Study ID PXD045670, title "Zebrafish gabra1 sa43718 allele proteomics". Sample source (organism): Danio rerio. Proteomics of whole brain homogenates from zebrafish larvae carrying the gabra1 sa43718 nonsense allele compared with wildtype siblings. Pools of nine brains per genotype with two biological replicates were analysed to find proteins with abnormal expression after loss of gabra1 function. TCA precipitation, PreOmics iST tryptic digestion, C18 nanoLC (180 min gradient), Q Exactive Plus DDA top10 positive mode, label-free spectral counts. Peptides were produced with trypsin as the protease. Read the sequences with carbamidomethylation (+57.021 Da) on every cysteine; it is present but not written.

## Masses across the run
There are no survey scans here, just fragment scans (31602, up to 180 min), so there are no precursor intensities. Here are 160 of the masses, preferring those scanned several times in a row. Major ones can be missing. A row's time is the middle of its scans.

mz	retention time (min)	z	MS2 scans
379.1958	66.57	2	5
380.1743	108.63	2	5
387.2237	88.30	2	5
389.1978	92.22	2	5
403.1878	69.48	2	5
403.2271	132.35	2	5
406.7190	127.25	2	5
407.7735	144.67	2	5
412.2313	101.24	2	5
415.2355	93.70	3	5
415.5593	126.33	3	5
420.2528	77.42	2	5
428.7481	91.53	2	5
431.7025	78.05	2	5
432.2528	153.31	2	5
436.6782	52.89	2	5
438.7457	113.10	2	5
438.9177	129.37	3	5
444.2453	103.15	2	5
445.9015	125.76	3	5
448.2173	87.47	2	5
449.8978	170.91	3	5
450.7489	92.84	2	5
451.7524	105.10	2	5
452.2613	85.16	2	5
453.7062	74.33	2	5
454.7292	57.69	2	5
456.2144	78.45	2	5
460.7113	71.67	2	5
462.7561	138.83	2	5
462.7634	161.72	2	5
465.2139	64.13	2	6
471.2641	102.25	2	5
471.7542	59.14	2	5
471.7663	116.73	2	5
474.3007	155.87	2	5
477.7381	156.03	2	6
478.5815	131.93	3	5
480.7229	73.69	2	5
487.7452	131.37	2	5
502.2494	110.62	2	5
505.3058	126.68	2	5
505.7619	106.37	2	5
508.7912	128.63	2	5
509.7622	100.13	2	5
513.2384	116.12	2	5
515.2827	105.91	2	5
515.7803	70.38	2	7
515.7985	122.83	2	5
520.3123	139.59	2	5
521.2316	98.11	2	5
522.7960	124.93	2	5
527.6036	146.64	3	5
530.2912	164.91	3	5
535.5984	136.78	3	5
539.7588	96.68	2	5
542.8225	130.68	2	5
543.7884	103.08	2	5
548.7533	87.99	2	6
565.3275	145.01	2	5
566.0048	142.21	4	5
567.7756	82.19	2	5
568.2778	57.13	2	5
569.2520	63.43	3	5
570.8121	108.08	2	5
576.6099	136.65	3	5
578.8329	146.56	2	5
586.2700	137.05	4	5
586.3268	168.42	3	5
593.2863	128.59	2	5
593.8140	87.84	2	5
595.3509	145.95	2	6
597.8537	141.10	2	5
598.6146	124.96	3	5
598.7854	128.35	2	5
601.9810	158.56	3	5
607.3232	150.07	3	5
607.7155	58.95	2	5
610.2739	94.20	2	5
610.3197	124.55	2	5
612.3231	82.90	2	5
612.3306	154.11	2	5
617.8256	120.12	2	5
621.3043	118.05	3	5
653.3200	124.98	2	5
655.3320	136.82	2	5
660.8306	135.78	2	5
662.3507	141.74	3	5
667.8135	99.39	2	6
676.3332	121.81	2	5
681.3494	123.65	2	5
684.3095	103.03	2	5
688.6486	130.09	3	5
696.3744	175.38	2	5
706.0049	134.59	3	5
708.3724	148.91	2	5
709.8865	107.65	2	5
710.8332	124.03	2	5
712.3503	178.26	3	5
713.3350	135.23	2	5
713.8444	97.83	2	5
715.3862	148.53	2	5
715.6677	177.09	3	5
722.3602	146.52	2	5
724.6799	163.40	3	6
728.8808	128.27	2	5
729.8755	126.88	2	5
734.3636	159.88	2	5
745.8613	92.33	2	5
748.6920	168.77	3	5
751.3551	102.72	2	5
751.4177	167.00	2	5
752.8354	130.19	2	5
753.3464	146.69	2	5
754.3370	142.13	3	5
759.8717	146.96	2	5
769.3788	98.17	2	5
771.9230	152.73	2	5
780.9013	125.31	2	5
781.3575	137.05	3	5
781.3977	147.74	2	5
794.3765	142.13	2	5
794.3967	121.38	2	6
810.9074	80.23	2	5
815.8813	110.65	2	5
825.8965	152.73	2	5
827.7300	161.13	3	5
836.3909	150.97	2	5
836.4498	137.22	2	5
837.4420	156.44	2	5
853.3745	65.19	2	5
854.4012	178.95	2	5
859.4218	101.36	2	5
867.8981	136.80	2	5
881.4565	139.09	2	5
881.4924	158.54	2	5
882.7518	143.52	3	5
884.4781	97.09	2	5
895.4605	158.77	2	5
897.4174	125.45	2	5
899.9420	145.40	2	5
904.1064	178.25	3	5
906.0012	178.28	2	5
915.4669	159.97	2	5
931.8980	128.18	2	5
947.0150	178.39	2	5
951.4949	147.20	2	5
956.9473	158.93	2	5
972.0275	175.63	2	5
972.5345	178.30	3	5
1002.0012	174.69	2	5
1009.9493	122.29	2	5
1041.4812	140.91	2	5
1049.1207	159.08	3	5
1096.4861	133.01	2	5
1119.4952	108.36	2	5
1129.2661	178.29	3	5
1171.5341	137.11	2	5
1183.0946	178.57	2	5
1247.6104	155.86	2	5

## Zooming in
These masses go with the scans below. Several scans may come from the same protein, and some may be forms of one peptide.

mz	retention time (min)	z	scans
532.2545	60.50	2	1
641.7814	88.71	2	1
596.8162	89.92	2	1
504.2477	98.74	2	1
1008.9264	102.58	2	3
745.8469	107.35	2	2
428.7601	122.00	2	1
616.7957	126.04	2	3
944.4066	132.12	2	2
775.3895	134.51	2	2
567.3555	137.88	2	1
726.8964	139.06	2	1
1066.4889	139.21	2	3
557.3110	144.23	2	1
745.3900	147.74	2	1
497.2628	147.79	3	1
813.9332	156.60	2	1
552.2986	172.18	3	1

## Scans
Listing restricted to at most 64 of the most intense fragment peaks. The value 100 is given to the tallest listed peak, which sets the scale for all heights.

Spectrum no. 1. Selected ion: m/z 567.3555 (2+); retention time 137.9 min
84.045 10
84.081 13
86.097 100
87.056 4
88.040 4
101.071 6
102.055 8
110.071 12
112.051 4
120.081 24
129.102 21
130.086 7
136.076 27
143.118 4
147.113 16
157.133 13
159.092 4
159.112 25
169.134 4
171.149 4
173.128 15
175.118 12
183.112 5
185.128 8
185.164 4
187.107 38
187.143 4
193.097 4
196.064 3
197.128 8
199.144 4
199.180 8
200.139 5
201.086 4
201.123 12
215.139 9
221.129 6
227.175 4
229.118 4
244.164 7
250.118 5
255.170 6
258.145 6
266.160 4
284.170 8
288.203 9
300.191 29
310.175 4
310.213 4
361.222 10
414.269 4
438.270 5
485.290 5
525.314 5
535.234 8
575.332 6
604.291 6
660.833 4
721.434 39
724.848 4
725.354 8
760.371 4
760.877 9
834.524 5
Interpreted peaks: 147.11 = y1 +K, 284.17 = y2 +H, 525.31 = y4 +LQ, 721.43 = y6 +PV, 361.22 = y6 2+, 834.52 = y7 +L, 187.11 = b2 +SV, 300.19 = b3 +L, 129.10 = y1-H2O, 130.09 = y1-NH3, 266.16 = y2-H2O, 159.11 = a2, 169.13 = internal PV-CO, 197.13 = internal PV, 199.18 = internal LL-CO, 227.18 = internal LL, 310.21 = internal LPV, 438.27 = internal PVLQ, 575.33 = internal PVLQH, 84.05 = imm. Q-NH3, 84.08 = imm. K-NH3, 86.10 = imm. L/I, 101.07 = imm. Q, 110.07 = imm. H
First choice: SVLLPVLQHK
Chance of being right: 0.99
Source protein: PDS5 cohesin-associated factor B (pds5b, A0A0R4IP12)

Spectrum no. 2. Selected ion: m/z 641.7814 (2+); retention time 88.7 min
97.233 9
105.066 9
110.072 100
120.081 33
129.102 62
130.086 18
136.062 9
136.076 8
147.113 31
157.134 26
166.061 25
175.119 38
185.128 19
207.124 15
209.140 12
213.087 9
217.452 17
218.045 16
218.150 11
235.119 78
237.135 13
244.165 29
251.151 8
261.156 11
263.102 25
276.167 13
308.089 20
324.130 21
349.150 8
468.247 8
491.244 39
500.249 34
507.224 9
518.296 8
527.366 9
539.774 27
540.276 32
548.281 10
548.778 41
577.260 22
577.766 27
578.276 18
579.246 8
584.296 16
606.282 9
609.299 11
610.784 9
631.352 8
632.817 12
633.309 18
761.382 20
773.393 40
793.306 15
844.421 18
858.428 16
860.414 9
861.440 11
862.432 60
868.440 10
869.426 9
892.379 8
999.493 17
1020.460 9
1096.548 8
Interpreted peaks: 147.11 = y1 +K, 218.15 = y2 +A, 468.25 = y4 +SY, 773.39 = y7 +PAH, 1020.46 = y9 +SC, 263.10 = b2 +FD, 129.10 = y1-H2O, 130.09 = y1-NH3, 110.07 = imm. H, 120.08 = imm. F, 136.08 = imm. Y
First choice: FDSCPAHSYAK
Chance of being right: 0.99
Source protein: Cysteine--tRNA ligase, cytoplasmic (cars1, E7FDV9)

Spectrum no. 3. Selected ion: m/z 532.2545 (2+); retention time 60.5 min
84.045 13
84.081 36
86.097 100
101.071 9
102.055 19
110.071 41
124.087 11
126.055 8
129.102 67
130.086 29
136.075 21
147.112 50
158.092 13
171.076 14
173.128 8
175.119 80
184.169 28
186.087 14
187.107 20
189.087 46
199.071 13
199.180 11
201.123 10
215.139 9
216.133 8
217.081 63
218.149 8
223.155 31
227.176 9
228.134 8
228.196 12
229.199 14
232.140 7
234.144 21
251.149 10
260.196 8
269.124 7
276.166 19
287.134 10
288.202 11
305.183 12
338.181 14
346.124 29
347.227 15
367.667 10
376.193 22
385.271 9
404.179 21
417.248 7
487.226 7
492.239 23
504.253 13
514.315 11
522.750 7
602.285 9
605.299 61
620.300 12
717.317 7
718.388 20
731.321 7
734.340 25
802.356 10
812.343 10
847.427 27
Interpreted peaks: 175.12 = y1 +R, 232.14 = y2 +G, 376.19 = y4 +GS, 504.25 = y5 +Q, 605.30 = y6 +T, 718.39 = y7 +I, 847.43 = y8 +E, 217.08 = b2 +SE, 346.12 = b3 +E, 158.09 = y1-NH3, 487.23 = y5-NH3, 199.07 = b2-H2O, 189.09 = a2, 269.12 = internal TQG-H2O, 287.13 = internal TQG, 84.05 = imm. E-H2O, 86.10 = imm. L/I, 101.07 = imm. Q, 102.06 = imm. E
First choice: SEEITQGSGR
Chance of being right: 0.99
Source protein: Adducin 2 (beta) (add2, F1QTE3)

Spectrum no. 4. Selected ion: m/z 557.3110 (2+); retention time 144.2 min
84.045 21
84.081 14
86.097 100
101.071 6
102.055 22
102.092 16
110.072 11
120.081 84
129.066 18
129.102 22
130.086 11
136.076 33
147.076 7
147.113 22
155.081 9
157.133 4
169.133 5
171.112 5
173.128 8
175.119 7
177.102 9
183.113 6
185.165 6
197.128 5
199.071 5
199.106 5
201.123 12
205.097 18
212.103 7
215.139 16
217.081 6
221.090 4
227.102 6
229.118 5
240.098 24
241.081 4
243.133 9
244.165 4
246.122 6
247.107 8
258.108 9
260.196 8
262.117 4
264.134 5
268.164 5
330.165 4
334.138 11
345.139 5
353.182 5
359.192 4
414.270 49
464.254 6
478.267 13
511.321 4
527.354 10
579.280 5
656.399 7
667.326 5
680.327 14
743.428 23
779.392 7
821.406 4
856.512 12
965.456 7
Interpreted peaks: 147.11 = y1 +K, 260.20 = y2 +L, 414.27 = y4 +PG, 527.35 = y5 +L, 656.40 = y6 +E, 743.43 = y7 +S, 856.51 = y8 +L, 258.11 = b2 +EQ, 129.10 = y1-H2O, 130.09 = y1-NH3, 240.10 = b2-H2O, 241.08 = b2-NH3, 353.18 = b3-H2O, 779.39 = b7-H2O, 102.06 = a1, 268.16 = internal LPG, 330.17 = internal LSE, 84.05 = imm. E-H2O, 84.08 = imm. K-NH3, 86.10 = imm. L/I, 101.07 = imm. Q
First choice: EQLSELPGLK
Chance of being right: 0.99
Source protein: Uncharacterized protein pbxip1a isoform X1 (pbxip1a, A0A8M2B630)

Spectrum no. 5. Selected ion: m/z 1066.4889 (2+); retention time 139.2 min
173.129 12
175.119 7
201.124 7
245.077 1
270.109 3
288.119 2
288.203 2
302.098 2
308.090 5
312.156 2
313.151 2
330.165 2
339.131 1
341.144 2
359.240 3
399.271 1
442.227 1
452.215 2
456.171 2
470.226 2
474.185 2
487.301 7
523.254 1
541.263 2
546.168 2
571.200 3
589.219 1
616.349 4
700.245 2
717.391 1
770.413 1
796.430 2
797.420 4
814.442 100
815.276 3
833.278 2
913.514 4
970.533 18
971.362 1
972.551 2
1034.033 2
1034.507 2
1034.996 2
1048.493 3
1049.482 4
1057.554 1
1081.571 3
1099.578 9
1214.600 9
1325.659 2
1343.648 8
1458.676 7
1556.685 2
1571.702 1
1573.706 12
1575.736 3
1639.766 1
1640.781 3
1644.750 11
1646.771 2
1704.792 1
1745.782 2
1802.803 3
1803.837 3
Interpreted peaks: 175.12 = y1 +R, 288.20 = y2 +I, 359.24 = y3 +A, 487.30 = y4 +Q, 616.35 = y5 +E, 717.39 = y6 +T, 814.44 = y7 +P, 913.51 = y8 +V, 970.53 = y9 +G, 1099.58 = y10 +E, 1214.60 = y11 +D, 1343.65 = y12 +E, 1458.68 = y13 +D, 1573.71 = y14 +D, 1644.75 = y15 +A, 1745.78 = y16 +T, 1802.80 = y17 +G, 201.12 = b2 +SI, 330.17 = b3 +E, 796.43 = y7-H2O, 797.42 = y7-NH3, 1081.57 = y10-H2O, 1556.69 = y14-NH3, 312.16 = b3-H2O, 470.23 = b5-H2O, 541.26 = b6-H2O, 173.13 = a2, 245.08 = internal DE, 270.11 = internal EGT-H2O, 288.12 = internal EGT, 302.10 = internal ADD
First choice: SIEGTADDEDEGVPTEQAIR
Chance of being right: 0.99
Source protein: PDS5 cohesin-associated factor B (pds5b, A0A0R4IP12)

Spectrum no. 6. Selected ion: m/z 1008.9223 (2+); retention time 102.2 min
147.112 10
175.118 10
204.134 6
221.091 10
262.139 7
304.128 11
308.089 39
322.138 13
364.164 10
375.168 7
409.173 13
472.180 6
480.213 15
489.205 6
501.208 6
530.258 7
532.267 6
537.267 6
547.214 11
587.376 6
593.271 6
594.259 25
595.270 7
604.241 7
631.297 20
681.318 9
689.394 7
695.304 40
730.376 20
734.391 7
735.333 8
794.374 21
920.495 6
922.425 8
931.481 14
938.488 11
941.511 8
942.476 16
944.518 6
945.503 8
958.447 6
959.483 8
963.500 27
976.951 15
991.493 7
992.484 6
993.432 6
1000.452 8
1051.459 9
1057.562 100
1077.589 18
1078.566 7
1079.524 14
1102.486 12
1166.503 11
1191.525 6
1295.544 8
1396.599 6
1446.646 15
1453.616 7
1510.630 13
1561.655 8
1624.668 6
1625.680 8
Interpreted peaks: 147.11 = y1 +K, 262.14 = y2 +D, 409.17 = y3 +M[+15.9949], 480.21 = y4 +A, 594.26 = y5 +N, 695.30 = y6 +T, 794.37 = y7 +V, 922.43 = y8 +Q, 1051.46 = y9 +E, 1166.50 = y10 +D, 1295.54 = y11 +E, 1396.60 = y12 +T, 1453.62 = y13 +G, 1510.63 = y14 +G, 1624.67 = y15 +N, 221.09 = b2 +YG, 322.14 = b3 +T, 530.26 = y5-CH4SO, 730.38 = y7-CH4SO, 304.13 = b3-H2O, 375.17 = b4-H2O, 489.21 = b5-H2O, 547.21 = b6-NH3, 604.24 = b7-NH3, 1625.68 = y15 13C
First choice: YGTANGGTEDEQVTNAM[+15.9949]DK
Chance of being right: 0.99
Source protein: Transaldolase (taldo1, Q6P6Y0)

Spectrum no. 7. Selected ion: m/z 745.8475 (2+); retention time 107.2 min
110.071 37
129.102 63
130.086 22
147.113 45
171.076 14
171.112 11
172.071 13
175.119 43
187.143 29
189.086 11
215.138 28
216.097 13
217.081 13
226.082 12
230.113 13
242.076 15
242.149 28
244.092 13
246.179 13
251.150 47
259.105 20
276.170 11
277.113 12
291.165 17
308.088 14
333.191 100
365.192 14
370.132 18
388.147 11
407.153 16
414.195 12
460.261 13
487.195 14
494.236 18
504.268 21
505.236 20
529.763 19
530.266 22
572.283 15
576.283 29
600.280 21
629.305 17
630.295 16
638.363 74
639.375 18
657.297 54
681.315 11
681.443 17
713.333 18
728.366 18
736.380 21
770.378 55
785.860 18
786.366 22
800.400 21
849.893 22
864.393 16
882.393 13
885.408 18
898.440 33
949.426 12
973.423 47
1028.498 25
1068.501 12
Interpreted peaks: 277.11 = y3 +NGS, 251.15 = b2 +LH, 365.19 = b3 +N, 494.24 = b4 +E, 657.30 = b5 +Y, 770.38 = b6 +L, 898.44 = b7 +Q, 259.11 = y3-H2O, 388.15 = y4-NH3, 1068.50 = b9-H2O, 629.31 = a5, 407.15 = internal NEY, 110.07 = imm. H
First choice: LHNEYLQSTQNGS
Chance of being right: 0.99
Source protein: Cysteine--tRNA ligase, cytoplasmic (cars1, E7FDV9)

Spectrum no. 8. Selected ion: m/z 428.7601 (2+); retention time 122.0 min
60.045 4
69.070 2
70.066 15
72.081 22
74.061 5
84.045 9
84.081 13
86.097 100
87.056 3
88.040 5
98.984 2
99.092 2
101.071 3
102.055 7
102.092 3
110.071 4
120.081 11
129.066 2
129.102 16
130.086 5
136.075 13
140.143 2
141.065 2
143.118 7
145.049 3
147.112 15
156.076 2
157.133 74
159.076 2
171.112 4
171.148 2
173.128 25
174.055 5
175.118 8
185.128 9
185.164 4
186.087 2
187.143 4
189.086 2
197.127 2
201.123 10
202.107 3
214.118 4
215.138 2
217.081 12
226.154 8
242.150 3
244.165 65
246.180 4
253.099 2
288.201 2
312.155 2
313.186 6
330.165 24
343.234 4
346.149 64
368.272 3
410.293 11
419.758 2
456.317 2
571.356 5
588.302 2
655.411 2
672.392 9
Interpreted peaks: 147.11 = y1 +K, 244.17 = y2 +P, 343.23 = y3 +V, 456.32 = y4 +L, 672.39 = y6 +SE, 185.13 = b2 +AI, 129.10 = y1-H2O, 130.09 = y1-NH3, 226.15 = y2-H2O, 157.13 = a2, 419.76 = parent-H2O 2+, 173.13 = internal IS-CO, 189.09 = internal SE-CO, 197.13 = internal VP, 201.12 = internal IS, 217.08 = internal SE, 312.16 = internal ISE-H2O, 330.17 = internal ISE, 60.05 = imm. S, 70.07 = imm. P, 72.08 = imm. V, 84.05 = imm. E-H2O, 84.08 = imm. K-NH3, 86.10 = imm. L/I, 102.06 = imm. E
First choice: AISELVPK
Chance of being right: 0.99
Source protein: V-type proton ATPase subunit d 1 (atp6v0d1, Q6PGV1)

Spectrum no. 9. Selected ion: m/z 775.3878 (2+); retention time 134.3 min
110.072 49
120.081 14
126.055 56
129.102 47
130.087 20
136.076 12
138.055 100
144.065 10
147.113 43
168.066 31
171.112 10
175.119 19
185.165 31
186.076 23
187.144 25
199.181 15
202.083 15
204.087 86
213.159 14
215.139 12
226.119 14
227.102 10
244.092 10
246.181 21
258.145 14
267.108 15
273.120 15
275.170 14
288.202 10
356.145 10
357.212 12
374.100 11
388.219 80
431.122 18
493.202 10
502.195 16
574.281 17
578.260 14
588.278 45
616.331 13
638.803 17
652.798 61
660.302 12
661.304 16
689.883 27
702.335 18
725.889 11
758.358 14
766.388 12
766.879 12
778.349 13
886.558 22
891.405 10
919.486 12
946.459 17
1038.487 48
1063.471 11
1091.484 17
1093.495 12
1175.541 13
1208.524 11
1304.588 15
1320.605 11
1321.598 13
Interpreted peaks: 147.11 = y1 +K, 246.18 = y2 +V, 215.14 = b2 +TL, 1038.49 = b8, 1175.54 = b9 +H, 588.28 = b9 2+, 1304.59 = b10 +E, 652.80 = b10 2+, 702.34 = b11 2+ +V, 129.10 = y1-H2O, 130.09 = y1-NH3, 357.21 = y3-H2O, 187.14 = a2, 766.39 = parent-H2O 2+, 766.88 = parent-NH3 2+, 110.07 = imm. H, 120.08 = imm. F
First choice: TLEDRFFEHEVK
Chance of being right: 0.90
Source protein: V-type proton ATPase subunit d 1 (atp6v0d1, Q6PGV1)

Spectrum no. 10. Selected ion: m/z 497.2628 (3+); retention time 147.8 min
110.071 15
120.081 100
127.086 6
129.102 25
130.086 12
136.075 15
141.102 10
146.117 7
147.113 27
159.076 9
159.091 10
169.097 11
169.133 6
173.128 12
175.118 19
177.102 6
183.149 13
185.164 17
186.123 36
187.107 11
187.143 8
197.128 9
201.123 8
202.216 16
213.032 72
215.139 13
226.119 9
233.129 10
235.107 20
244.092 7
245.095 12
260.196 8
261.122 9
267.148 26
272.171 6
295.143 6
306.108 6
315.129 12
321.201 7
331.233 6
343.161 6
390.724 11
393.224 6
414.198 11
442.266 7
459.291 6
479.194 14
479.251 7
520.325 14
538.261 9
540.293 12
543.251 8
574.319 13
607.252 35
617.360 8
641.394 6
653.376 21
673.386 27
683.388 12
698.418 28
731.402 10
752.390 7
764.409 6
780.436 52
Interpreted peaks: 147.11 = y1 +K, 260.20 = y2 +I, 331.23 = y3 +A, 459.29 = y4 +Q, 574.32 = y5 +D, 673.39 = y6 +V, 442.27 = y8 2+ +PL, 245.10 = b2 +M[+15.9949]P, 479.19 = b4 +AY, 607.25 = b5 +Q, 129.10 = y1-H2O, 130.09 = y1-NH3, 543.25 = b5-CH4SO, 136.08 = imm. Y
First choice: M[+15.9949]PAYQPLVDQAIK
Chance of being right: 0.99
Source protein: Transaldolase (taldo1, Q6P6Y0)

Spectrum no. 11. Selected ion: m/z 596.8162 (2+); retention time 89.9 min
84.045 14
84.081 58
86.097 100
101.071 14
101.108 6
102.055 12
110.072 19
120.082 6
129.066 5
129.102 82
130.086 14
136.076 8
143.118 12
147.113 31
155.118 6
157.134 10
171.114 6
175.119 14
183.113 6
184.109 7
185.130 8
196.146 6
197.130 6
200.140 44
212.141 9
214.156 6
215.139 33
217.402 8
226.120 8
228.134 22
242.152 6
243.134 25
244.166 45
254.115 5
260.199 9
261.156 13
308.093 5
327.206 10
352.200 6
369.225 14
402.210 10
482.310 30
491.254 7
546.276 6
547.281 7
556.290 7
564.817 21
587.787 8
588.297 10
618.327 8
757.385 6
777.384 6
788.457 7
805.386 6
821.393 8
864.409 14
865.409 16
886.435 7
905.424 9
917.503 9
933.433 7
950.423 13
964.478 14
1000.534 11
Interpreted peaks: 147.11 = y1 +K, 260.20 = y2 +I, 788.46 = y7, 917.50 = y8 +E, 805.39 = b7, 933.43 = b8 +Q, 129.10 = y1-H2O, 130.09 = y1-NH3, 1000.53 = y9-CH4SO, 212.14 = b2-CH4SO, 101.11 = a1, 777.38 = a7, 564.82 = parent-CH4SO 2+, 588.30 = parent-NH3 2+, 84.05 = imm. E-H2O, 84.08 = imm. K-NH3, 86.10 = imm. L/I, 101.07 = imm. Q, 102.06 = imm. E
First choice: KM[+15.9949]ESALEQIK
Chance of being right: 0.99
Source protein: Transaldolase (taldo1, Q6P6Y0)

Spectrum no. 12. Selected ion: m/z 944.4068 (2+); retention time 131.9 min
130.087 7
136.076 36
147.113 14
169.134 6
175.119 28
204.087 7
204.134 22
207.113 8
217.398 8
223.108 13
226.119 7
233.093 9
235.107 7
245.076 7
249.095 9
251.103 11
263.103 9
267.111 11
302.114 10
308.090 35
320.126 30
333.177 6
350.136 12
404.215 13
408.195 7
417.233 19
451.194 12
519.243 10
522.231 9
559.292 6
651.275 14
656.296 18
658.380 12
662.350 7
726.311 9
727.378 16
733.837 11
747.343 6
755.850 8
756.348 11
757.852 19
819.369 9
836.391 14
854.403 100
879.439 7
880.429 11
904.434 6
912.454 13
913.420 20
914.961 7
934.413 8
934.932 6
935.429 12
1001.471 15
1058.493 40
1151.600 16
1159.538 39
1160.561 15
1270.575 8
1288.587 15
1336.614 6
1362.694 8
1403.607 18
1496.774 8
Interpreted peaks: 147.11 = y1 +K, 204.13 = y2 +G, 333.18 = y3 +E, 404.22 = y4 +A, 519.24 = y5 +D, 656.30 = y6 +H, 854.40 = y8 +PT, 1001.47 = y9 +F, 1058.49 = y10 +G, 1159.54 = y11 +T, 1288.59 = y12 +E, 1403.61 = y13 +D, 819.37 = y15 2+ +SF, 251.10 = b2 +YS, 130.09 = y1-NH3, 836.39 = y8-H2O, 1270.58 = y12-H2O, 233.09 = b2-H2O, 320.13 = b3-H2O, 223.11 = a2, 207.11 = internal SF-CO, 235.11 = internal SF, 245.08 = internal DE, 263.10 = internal FD, 350.14 = internal SFD, 451.19 = internal PTHD, 522.23 = internal PTHDA, 651.28 = internal PTHDAE, 136.08 = imm. Y
First choice: YSSFDETGFPTHDAEGK
Chance of being right: 0.99
Source protein: Cysteine--tRNA ligase, cytoplasmic (cars1, E7FDV9)

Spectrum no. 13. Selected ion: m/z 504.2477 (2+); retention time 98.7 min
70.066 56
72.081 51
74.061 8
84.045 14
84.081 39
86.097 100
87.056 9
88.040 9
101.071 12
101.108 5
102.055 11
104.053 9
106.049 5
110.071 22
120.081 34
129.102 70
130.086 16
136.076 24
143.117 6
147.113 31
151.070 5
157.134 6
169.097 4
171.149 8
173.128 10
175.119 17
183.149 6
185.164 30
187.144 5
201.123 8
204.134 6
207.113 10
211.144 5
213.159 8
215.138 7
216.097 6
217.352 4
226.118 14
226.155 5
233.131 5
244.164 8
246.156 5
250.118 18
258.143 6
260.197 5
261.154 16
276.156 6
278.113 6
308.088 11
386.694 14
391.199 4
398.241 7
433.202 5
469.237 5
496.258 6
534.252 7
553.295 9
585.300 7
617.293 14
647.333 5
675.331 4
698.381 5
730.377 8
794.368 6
Interpreted peaks: 147.11 = y1 +K, 617.29 = y5, 730.38 = y6 +L, 278.11 = b2 +NY, 391.20 = b3 +L, 585.30 = b5 +PP, 129.10 = y1-H2O, 130.09 = y1-NH3, 553.30 = y5-CH4SO, 87.06 = a1, 250.12 = a2, 70.07 = imm. P, 84.05 = imm. E-H2O, 84.08 = imm. K-NH3, 86.10 = imm. L/I, 101.11 = imm. K, 102.06 = imm. E, 104.05 = imm. M, 136.08 = imm. Y
First choice: NYLPPEM[+15.9949]K
Chance of being right: 0.95
Source protein: PDS5 cohesin-associated factor B (pds5b, A0A0R4IP12)

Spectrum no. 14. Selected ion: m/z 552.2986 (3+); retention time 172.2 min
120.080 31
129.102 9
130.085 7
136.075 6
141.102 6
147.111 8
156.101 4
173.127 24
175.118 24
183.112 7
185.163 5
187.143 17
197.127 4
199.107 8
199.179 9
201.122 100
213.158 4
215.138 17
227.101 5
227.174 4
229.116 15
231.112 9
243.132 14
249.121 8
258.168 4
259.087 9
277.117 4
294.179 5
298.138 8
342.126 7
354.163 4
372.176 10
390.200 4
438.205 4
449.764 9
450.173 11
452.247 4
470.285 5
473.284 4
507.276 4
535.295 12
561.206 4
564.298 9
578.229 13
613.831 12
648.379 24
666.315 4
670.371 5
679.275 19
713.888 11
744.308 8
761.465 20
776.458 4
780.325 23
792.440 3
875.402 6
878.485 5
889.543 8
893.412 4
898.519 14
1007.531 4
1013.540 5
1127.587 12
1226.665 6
Interpreted peaks: 175.12 = y1 +R, 535.30 = y4 +NFV, 648.38 = y5 +L, 761.47 = y6 +L, 898.52 = y7 +H, 449.76 = y7 2+, 1013.54 = y8 +D, 507.28 = y8 2+, 1127.59 = y9 +N, 564.30 = y9 2+, 1226.67 = y10 +V, 613.83 = y10 2+, 670.37 = y11 2+ +L, 713.89 = y12 2+ +S, 229.12 = b2 +DL, 298.14 = b3-H2O, 201.12 = a2, 185.16 = internal LV-CO, 199.18 = internal LL-CO, 213.16 = internal LV, 227.17 = internal LL, 120.08 = imm. F
First choice: DLSLVNDHLLNFVR
Chance of being right: 0.90
Source protein: PDS5 cohesin-associated factor B (pds5b, A0A0R4IP12)
Likely also present: EFLEELLTTQCDR [z=3] - 277.12 = b2, 390.20 = b3, 450.17 = y3, 578.23 = y4, 679.28 = y5, 780.33 = y6, 893.41 = y7

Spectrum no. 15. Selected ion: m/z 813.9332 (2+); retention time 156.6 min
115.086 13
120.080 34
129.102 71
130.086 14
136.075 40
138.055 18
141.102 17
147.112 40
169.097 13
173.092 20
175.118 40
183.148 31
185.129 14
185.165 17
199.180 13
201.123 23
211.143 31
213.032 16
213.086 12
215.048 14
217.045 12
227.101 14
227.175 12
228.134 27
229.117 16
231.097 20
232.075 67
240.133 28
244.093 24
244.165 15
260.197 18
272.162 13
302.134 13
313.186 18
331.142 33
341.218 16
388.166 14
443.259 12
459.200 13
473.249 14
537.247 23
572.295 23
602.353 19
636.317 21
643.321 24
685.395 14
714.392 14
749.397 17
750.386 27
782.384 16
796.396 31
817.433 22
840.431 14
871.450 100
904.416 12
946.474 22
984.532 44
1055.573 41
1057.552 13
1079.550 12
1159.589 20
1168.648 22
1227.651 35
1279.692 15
Interpreted peaks: 147.11 = y1 +K, 260.20 = y2 +L, 602.35 = y5 +NEV, 871.45 = y8 +GPD, 984.53 = y9 +L, 1055.57 = y10 +A, 1168.65 = y11 +L, 232.08 = b2 +AC, 331.14 = b3 +V, 459.20 = b4 +Q, 643.32 = b6 +LA, 129.10 = y1-H2O, 130.09 = y1-NH3, 1279.69 = y12-NH3, 796.40 = b8-NH3, 313.19 = internal QLA, 341.22 = internal VQL, 388.17 = internal CVQ
First choice: ACVQLALGPDNEVLK
Chance of being right: 0.99
Source protein: Aspartate aminotransferase, mitochondrial (got2a, Q7SYK7)

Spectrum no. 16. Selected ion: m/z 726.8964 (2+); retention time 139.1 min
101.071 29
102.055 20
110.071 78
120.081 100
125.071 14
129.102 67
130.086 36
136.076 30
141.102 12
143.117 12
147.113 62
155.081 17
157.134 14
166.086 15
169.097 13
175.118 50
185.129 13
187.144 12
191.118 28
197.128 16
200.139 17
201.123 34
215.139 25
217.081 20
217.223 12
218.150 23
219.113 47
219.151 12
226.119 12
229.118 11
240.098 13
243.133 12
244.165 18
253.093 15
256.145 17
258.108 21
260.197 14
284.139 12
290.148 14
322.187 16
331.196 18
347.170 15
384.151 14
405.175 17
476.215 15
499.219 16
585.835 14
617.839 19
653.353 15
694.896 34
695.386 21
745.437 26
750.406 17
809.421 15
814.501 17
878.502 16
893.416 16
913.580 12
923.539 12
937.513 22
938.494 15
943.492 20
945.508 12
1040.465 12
Interpreted peaks: 147.11 = y1 +K, 260.20 = y2 +I, 750.41 = y6, 878.50 = y7 +K, 617.84 = y11 2+, 653.35 = y12 2+ +A, 219.11 = b2 +FA, 290.15 = b3 +A, 405.18 = b4 +D, 476.22 = b5 +A, 945.51 = b9, 129.10 = y1-H2O, 130.09 = y1-NH3, 814.50 = y7-CH4SO, 191.12 = a2, 694.90 = parent-CH4SO 2+, 258.11 = internal AAD, 102.06 = imm. E, 120.08 = imm. F
First choice: FAADAVKLETM[+15.9949]IK
Chance of being right: 0.90
Source protein: Transaldolase (taldo1, Q6P6Y0)

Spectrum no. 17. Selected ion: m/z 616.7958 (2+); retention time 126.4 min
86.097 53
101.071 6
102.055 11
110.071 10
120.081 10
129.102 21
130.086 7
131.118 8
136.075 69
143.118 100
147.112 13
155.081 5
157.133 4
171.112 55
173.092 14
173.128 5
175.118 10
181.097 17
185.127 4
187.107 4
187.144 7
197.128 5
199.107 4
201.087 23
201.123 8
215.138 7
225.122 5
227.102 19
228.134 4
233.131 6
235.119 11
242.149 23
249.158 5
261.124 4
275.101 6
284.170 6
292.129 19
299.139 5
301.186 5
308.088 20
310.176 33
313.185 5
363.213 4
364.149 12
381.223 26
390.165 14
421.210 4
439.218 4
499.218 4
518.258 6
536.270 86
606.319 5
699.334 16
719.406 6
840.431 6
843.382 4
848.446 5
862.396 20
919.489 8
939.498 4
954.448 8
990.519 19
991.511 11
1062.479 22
Interpreted peaks: 147.11 = y1 +K, 310.18 = y2 +Y, 439.22 = y3 +E, 536.27 = y4 +P, 699.33 = y5 +Y, 862.40 = y6 +Y, 1062.48 = y8 +AE, 171.11 = b2 +AV, 242.15 = b3 +A, 129.10 = y1-H2O, 130.09 = y1-NH3, 421.21 = y3-H2O, 518.26 = y4-H2O, 143.12 = a2, 173.09 = internal AE-CO, 199.11 = internal PE-CO, 201.09 = internal AE, 227.10 = internal PE, 261.12 = internal YP, 364.15 = internal AEY, 390.17 = internal YPE, 102.06 = imm. E, 136.08 = imm. Y
First choice: AVAEYYPEYK
Chance of being right: 0.99
Source protein: V-type proton ATPase subunit d 1 (atp6v0d1, Q6PGV1)

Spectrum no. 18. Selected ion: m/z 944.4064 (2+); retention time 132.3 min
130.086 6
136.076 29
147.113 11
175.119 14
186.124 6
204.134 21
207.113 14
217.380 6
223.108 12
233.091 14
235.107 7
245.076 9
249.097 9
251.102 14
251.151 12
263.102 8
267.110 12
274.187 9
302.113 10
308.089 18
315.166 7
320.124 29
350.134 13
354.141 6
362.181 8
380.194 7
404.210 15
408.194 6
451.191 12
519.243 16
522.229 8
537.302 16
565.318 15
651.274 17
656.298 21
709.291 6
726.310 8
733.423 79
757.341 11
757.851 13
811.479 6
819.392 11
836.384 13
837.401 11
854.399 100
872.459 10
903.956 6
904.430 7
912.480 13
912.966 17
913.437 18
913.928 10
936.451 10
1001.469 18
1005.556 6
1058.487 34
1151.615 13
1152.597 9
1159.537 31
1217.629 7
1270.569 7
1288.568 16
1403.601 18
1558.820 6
The same precursor as scan 12 and at about the same time. Shared peaks include scan 12's y5, y6, y8, y9, y10, y11, y12 and y13.
Interpreted peaks: 147.11 = y1 +K, 204.13 = y2 +G, 404.21 = y4 +AE, 519.24 = y5 +D, 656.30 = y6 +H, 757.34 = y7 +T, 854.40 = y8 +P, 1001.47 = y9 +F, 1058.49 = y10 +G, 1159.54 = y11 +T, 1288.57 = y12 +E, 1403.60 = y13 +D, 251.10 = b2 +YS, 130.09 = y1-NH3, 186.12 = y2-H2O, 315.17 = y3-H2O, 836.38 = y8-H2O, 1270.57 = y12-H2O, 233.09 = b2-H2O, 320.12 = b3-H2O, 223.11 = a2, 207.11 = internal SF-CO, 235.11 = internal SF, 245.08 = internal DE, 263.10 = internal FD, 350.13 = internal SFD, 354.14 = internal THD, 451.19 = internal PTHD, 522.23 = internal PTHDA, 651.27 = internal PTHDAE, 136.08 = imm. Y
First choice: YSSFDETGFPTHDAEGK
Chance of being right: 0.99
Source protein: Cysteine--tRNA ligase, cytoplasmic (cars1, E7FDV9)

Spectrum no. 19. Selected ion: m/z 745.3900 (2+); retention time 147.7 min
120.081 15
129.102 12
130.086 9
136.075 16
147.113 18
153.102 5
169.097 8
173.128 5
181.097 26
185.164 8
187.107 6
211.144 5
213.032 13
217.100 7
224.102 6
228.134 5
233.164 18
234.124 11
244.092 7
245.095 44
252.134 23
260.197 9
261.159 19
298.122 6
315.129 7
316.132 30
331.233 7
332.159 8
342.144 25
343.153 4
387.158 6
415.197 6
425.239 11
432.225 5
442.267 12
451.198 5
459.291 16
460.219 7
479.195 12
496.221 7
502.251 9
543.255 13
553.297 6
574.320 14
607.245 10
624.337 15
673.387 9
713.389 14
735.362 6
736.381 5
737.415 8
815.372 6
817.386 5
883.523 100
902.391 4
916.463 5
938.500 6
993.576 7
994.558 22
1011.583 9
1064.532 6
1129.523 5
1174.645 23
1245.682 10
Same neutral mass as scan 10, at another charge and at about the same time. Shared peaks include scan 10's b4, y1, y2, y3, y4, y5, y6 and y8 2+.
Interpreted peaks: 147.11 = y1 +K, 260.20 = y2 +I, 331.23 = y3 +A, 459.29 = y4 +Q, 574.32 = y5 +D, 673.39 = y6 +V, 883.52 = y8 +PL, 442.27 = y8 2+, 1011.58 = y9 +Q, 1174.65 = y10 +Y, 1245.68 = y11 +A, 245.10 = b2 +M[+15.9949]P, 316.13 = b3 +A, 479.20 = b4 +Y, 817.39 = b7 +QPL, 916.46 = b8 +V, 129.10 = y1-H2O, 130.09 = y1-NH3, 993.58 = y9-H2O, 994.56 = y9-NH3, 181.10 = b2-CH4SO, 252.13 = b3-CH4SO, 298.12 = b3-H2O, 415.20 = b4-CH4SO, 543.26 = b5-CH4SO, 217.10 = a2, 451.20 = a4, 713.39 = parent-CH4SO 2+, 736.38 = parent-H2O 2+, 169.10 = internal PA, 211.14 = internal PL, 244.09 = internal DQ, 315.13 = internal DQA, 332.16 = internal PAY, 425.24 = internal PLVD, 460.22 = internal PAYQ, 553.30 = internal PLVDQ, 624.34 = internal PLVDQA, 136.08 = imm. Y
First choice: M[+15.9949]PAYQPLVDQAIK
Chance of being right: 0.99
Source protein: Transaldolase (taldo1, Q6P6Y0)

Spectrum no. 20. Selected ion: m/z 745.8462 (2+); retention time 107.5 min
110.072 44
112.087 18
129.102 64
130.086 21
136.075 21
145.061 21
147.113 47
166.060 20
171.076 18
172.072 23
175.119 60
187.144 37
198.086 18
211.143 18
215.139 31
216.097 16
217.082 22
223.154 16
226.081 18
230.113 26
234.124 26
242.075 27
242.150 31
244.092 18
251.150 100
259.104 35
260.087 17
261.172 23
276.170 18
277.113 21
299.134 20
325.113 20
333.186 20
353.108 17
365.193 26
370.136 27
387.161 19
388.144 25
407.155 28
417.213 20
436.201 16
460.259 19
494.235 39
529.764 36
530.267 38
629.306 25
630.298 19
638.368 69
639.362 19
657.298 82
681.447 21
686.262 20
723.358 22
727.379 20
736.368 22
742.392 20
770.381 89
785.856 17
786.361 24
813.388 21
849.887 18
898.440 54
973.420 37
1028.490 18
Same precursor as scan 7 and at about the same time. The peaks in common include that scan's b2, b3, b4, b5, b6, b7 and y3.
Interpreted peaks: 277.11 = y3 +NGS, 251.15 = b2 +LH, 365.19 = b3 +N, 494.24 = b4 +E, 657.30 = b5 +Y, 770.38 = b6 +L, 898.44 = b7 +Q, 145.06 = y2-H2O, 259.10 = y3-H2O, 260.09 = y3-NH3, 387.16 = y4-H2O, 388.14 = y4-NH3, 223.15 = a2, 629.31 = a5, 742.39 = a6, 407.16 = internal NEY, 110.07 = imm. H, 136.08 = imm. Y
First choice: LHNEYLQSTQNGS
Chance of being right: 0.99
Source protein: Cysteine--tRNA ligase, cytoplasmic (cars1, E7FDV9)

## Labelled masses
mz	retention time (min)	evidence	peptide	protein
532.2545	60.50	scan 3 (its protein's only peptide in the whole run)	SEEITQGSGR	add2 (rests on one peptide)
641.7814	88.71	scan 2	FDSCPAHSYAK	cars1
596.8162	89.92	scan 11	KM[+15.9949]ESALEQIK	taldo1
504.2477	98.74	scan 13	NYLPPEM[+15.9949]K	pds5b
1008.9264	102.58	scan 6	YGTANGGTEDEQVTNAM[+15.9949]DK	taldo1
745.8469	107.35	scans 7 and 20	LHNEYLQSTQNGS	cars1
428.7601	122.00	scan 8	AISELVPK	atp6v0d1
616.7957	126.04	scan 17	AVAEYYPEYK	atp6v0d1
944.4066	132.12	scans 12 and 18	YSSFDETGFPTHDAEGK	cars1
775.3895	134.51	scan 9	TLEDRFFEHEVK	atp6v0d1
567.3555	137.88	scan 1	SVLLPVLQHK	pds5b
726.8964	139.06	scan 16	FAADAVKLETM[+15.9949]IK	taldo1
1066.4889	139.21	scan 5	SIEGTADDEDEGVPTEQAIR	pds5b
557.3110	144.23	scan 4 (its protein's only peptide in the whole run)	EQLSELPGLK	pbxip1a (rests on one peptide)
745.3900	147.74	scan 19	M[+15.9949]PAYQPLVDQAIK	taldo1
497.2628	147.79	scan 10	M[+15.9949]PAYQPLVDQAIK	taldo1
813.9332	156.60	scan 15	ACVQLALGPDNEVLK	got2a
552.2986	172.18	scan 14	DLSLVNDHLLNFVR	pds5b

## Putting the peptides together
- Scans 1, 5, 13 and 14: 4 peptides of PDS5 cohesin-associated factor B (pds5b, A0A0R4IP12). These scans cover residues 381-394, 628-647, 708-717 and 1110-1117 of its 1408 residues.
- Scans 2, 7, 12, 18 and 20: 3 peptides of Cysteine--tRNA ligase, cytoplasmic (cars1, E7FDV9). These scans cover residues 353-363, 776-792 and 812-824 of its 824 residues.
- Scans 6, 10, 11, 16 and 19: 4 peptides of Transaldolase (taldo1, Q6P6Y0). These scans cover residues 10-19, 55-86 and 315-327 of its 337 residues.
- Scans 8, 9 and 17: 3 peptides of V-type proton ATPase subunit d 1 (atp6v0d1, Q6PGV1). These scans cover residues 120-127, 265-274 and 288-299 of its 350 residues.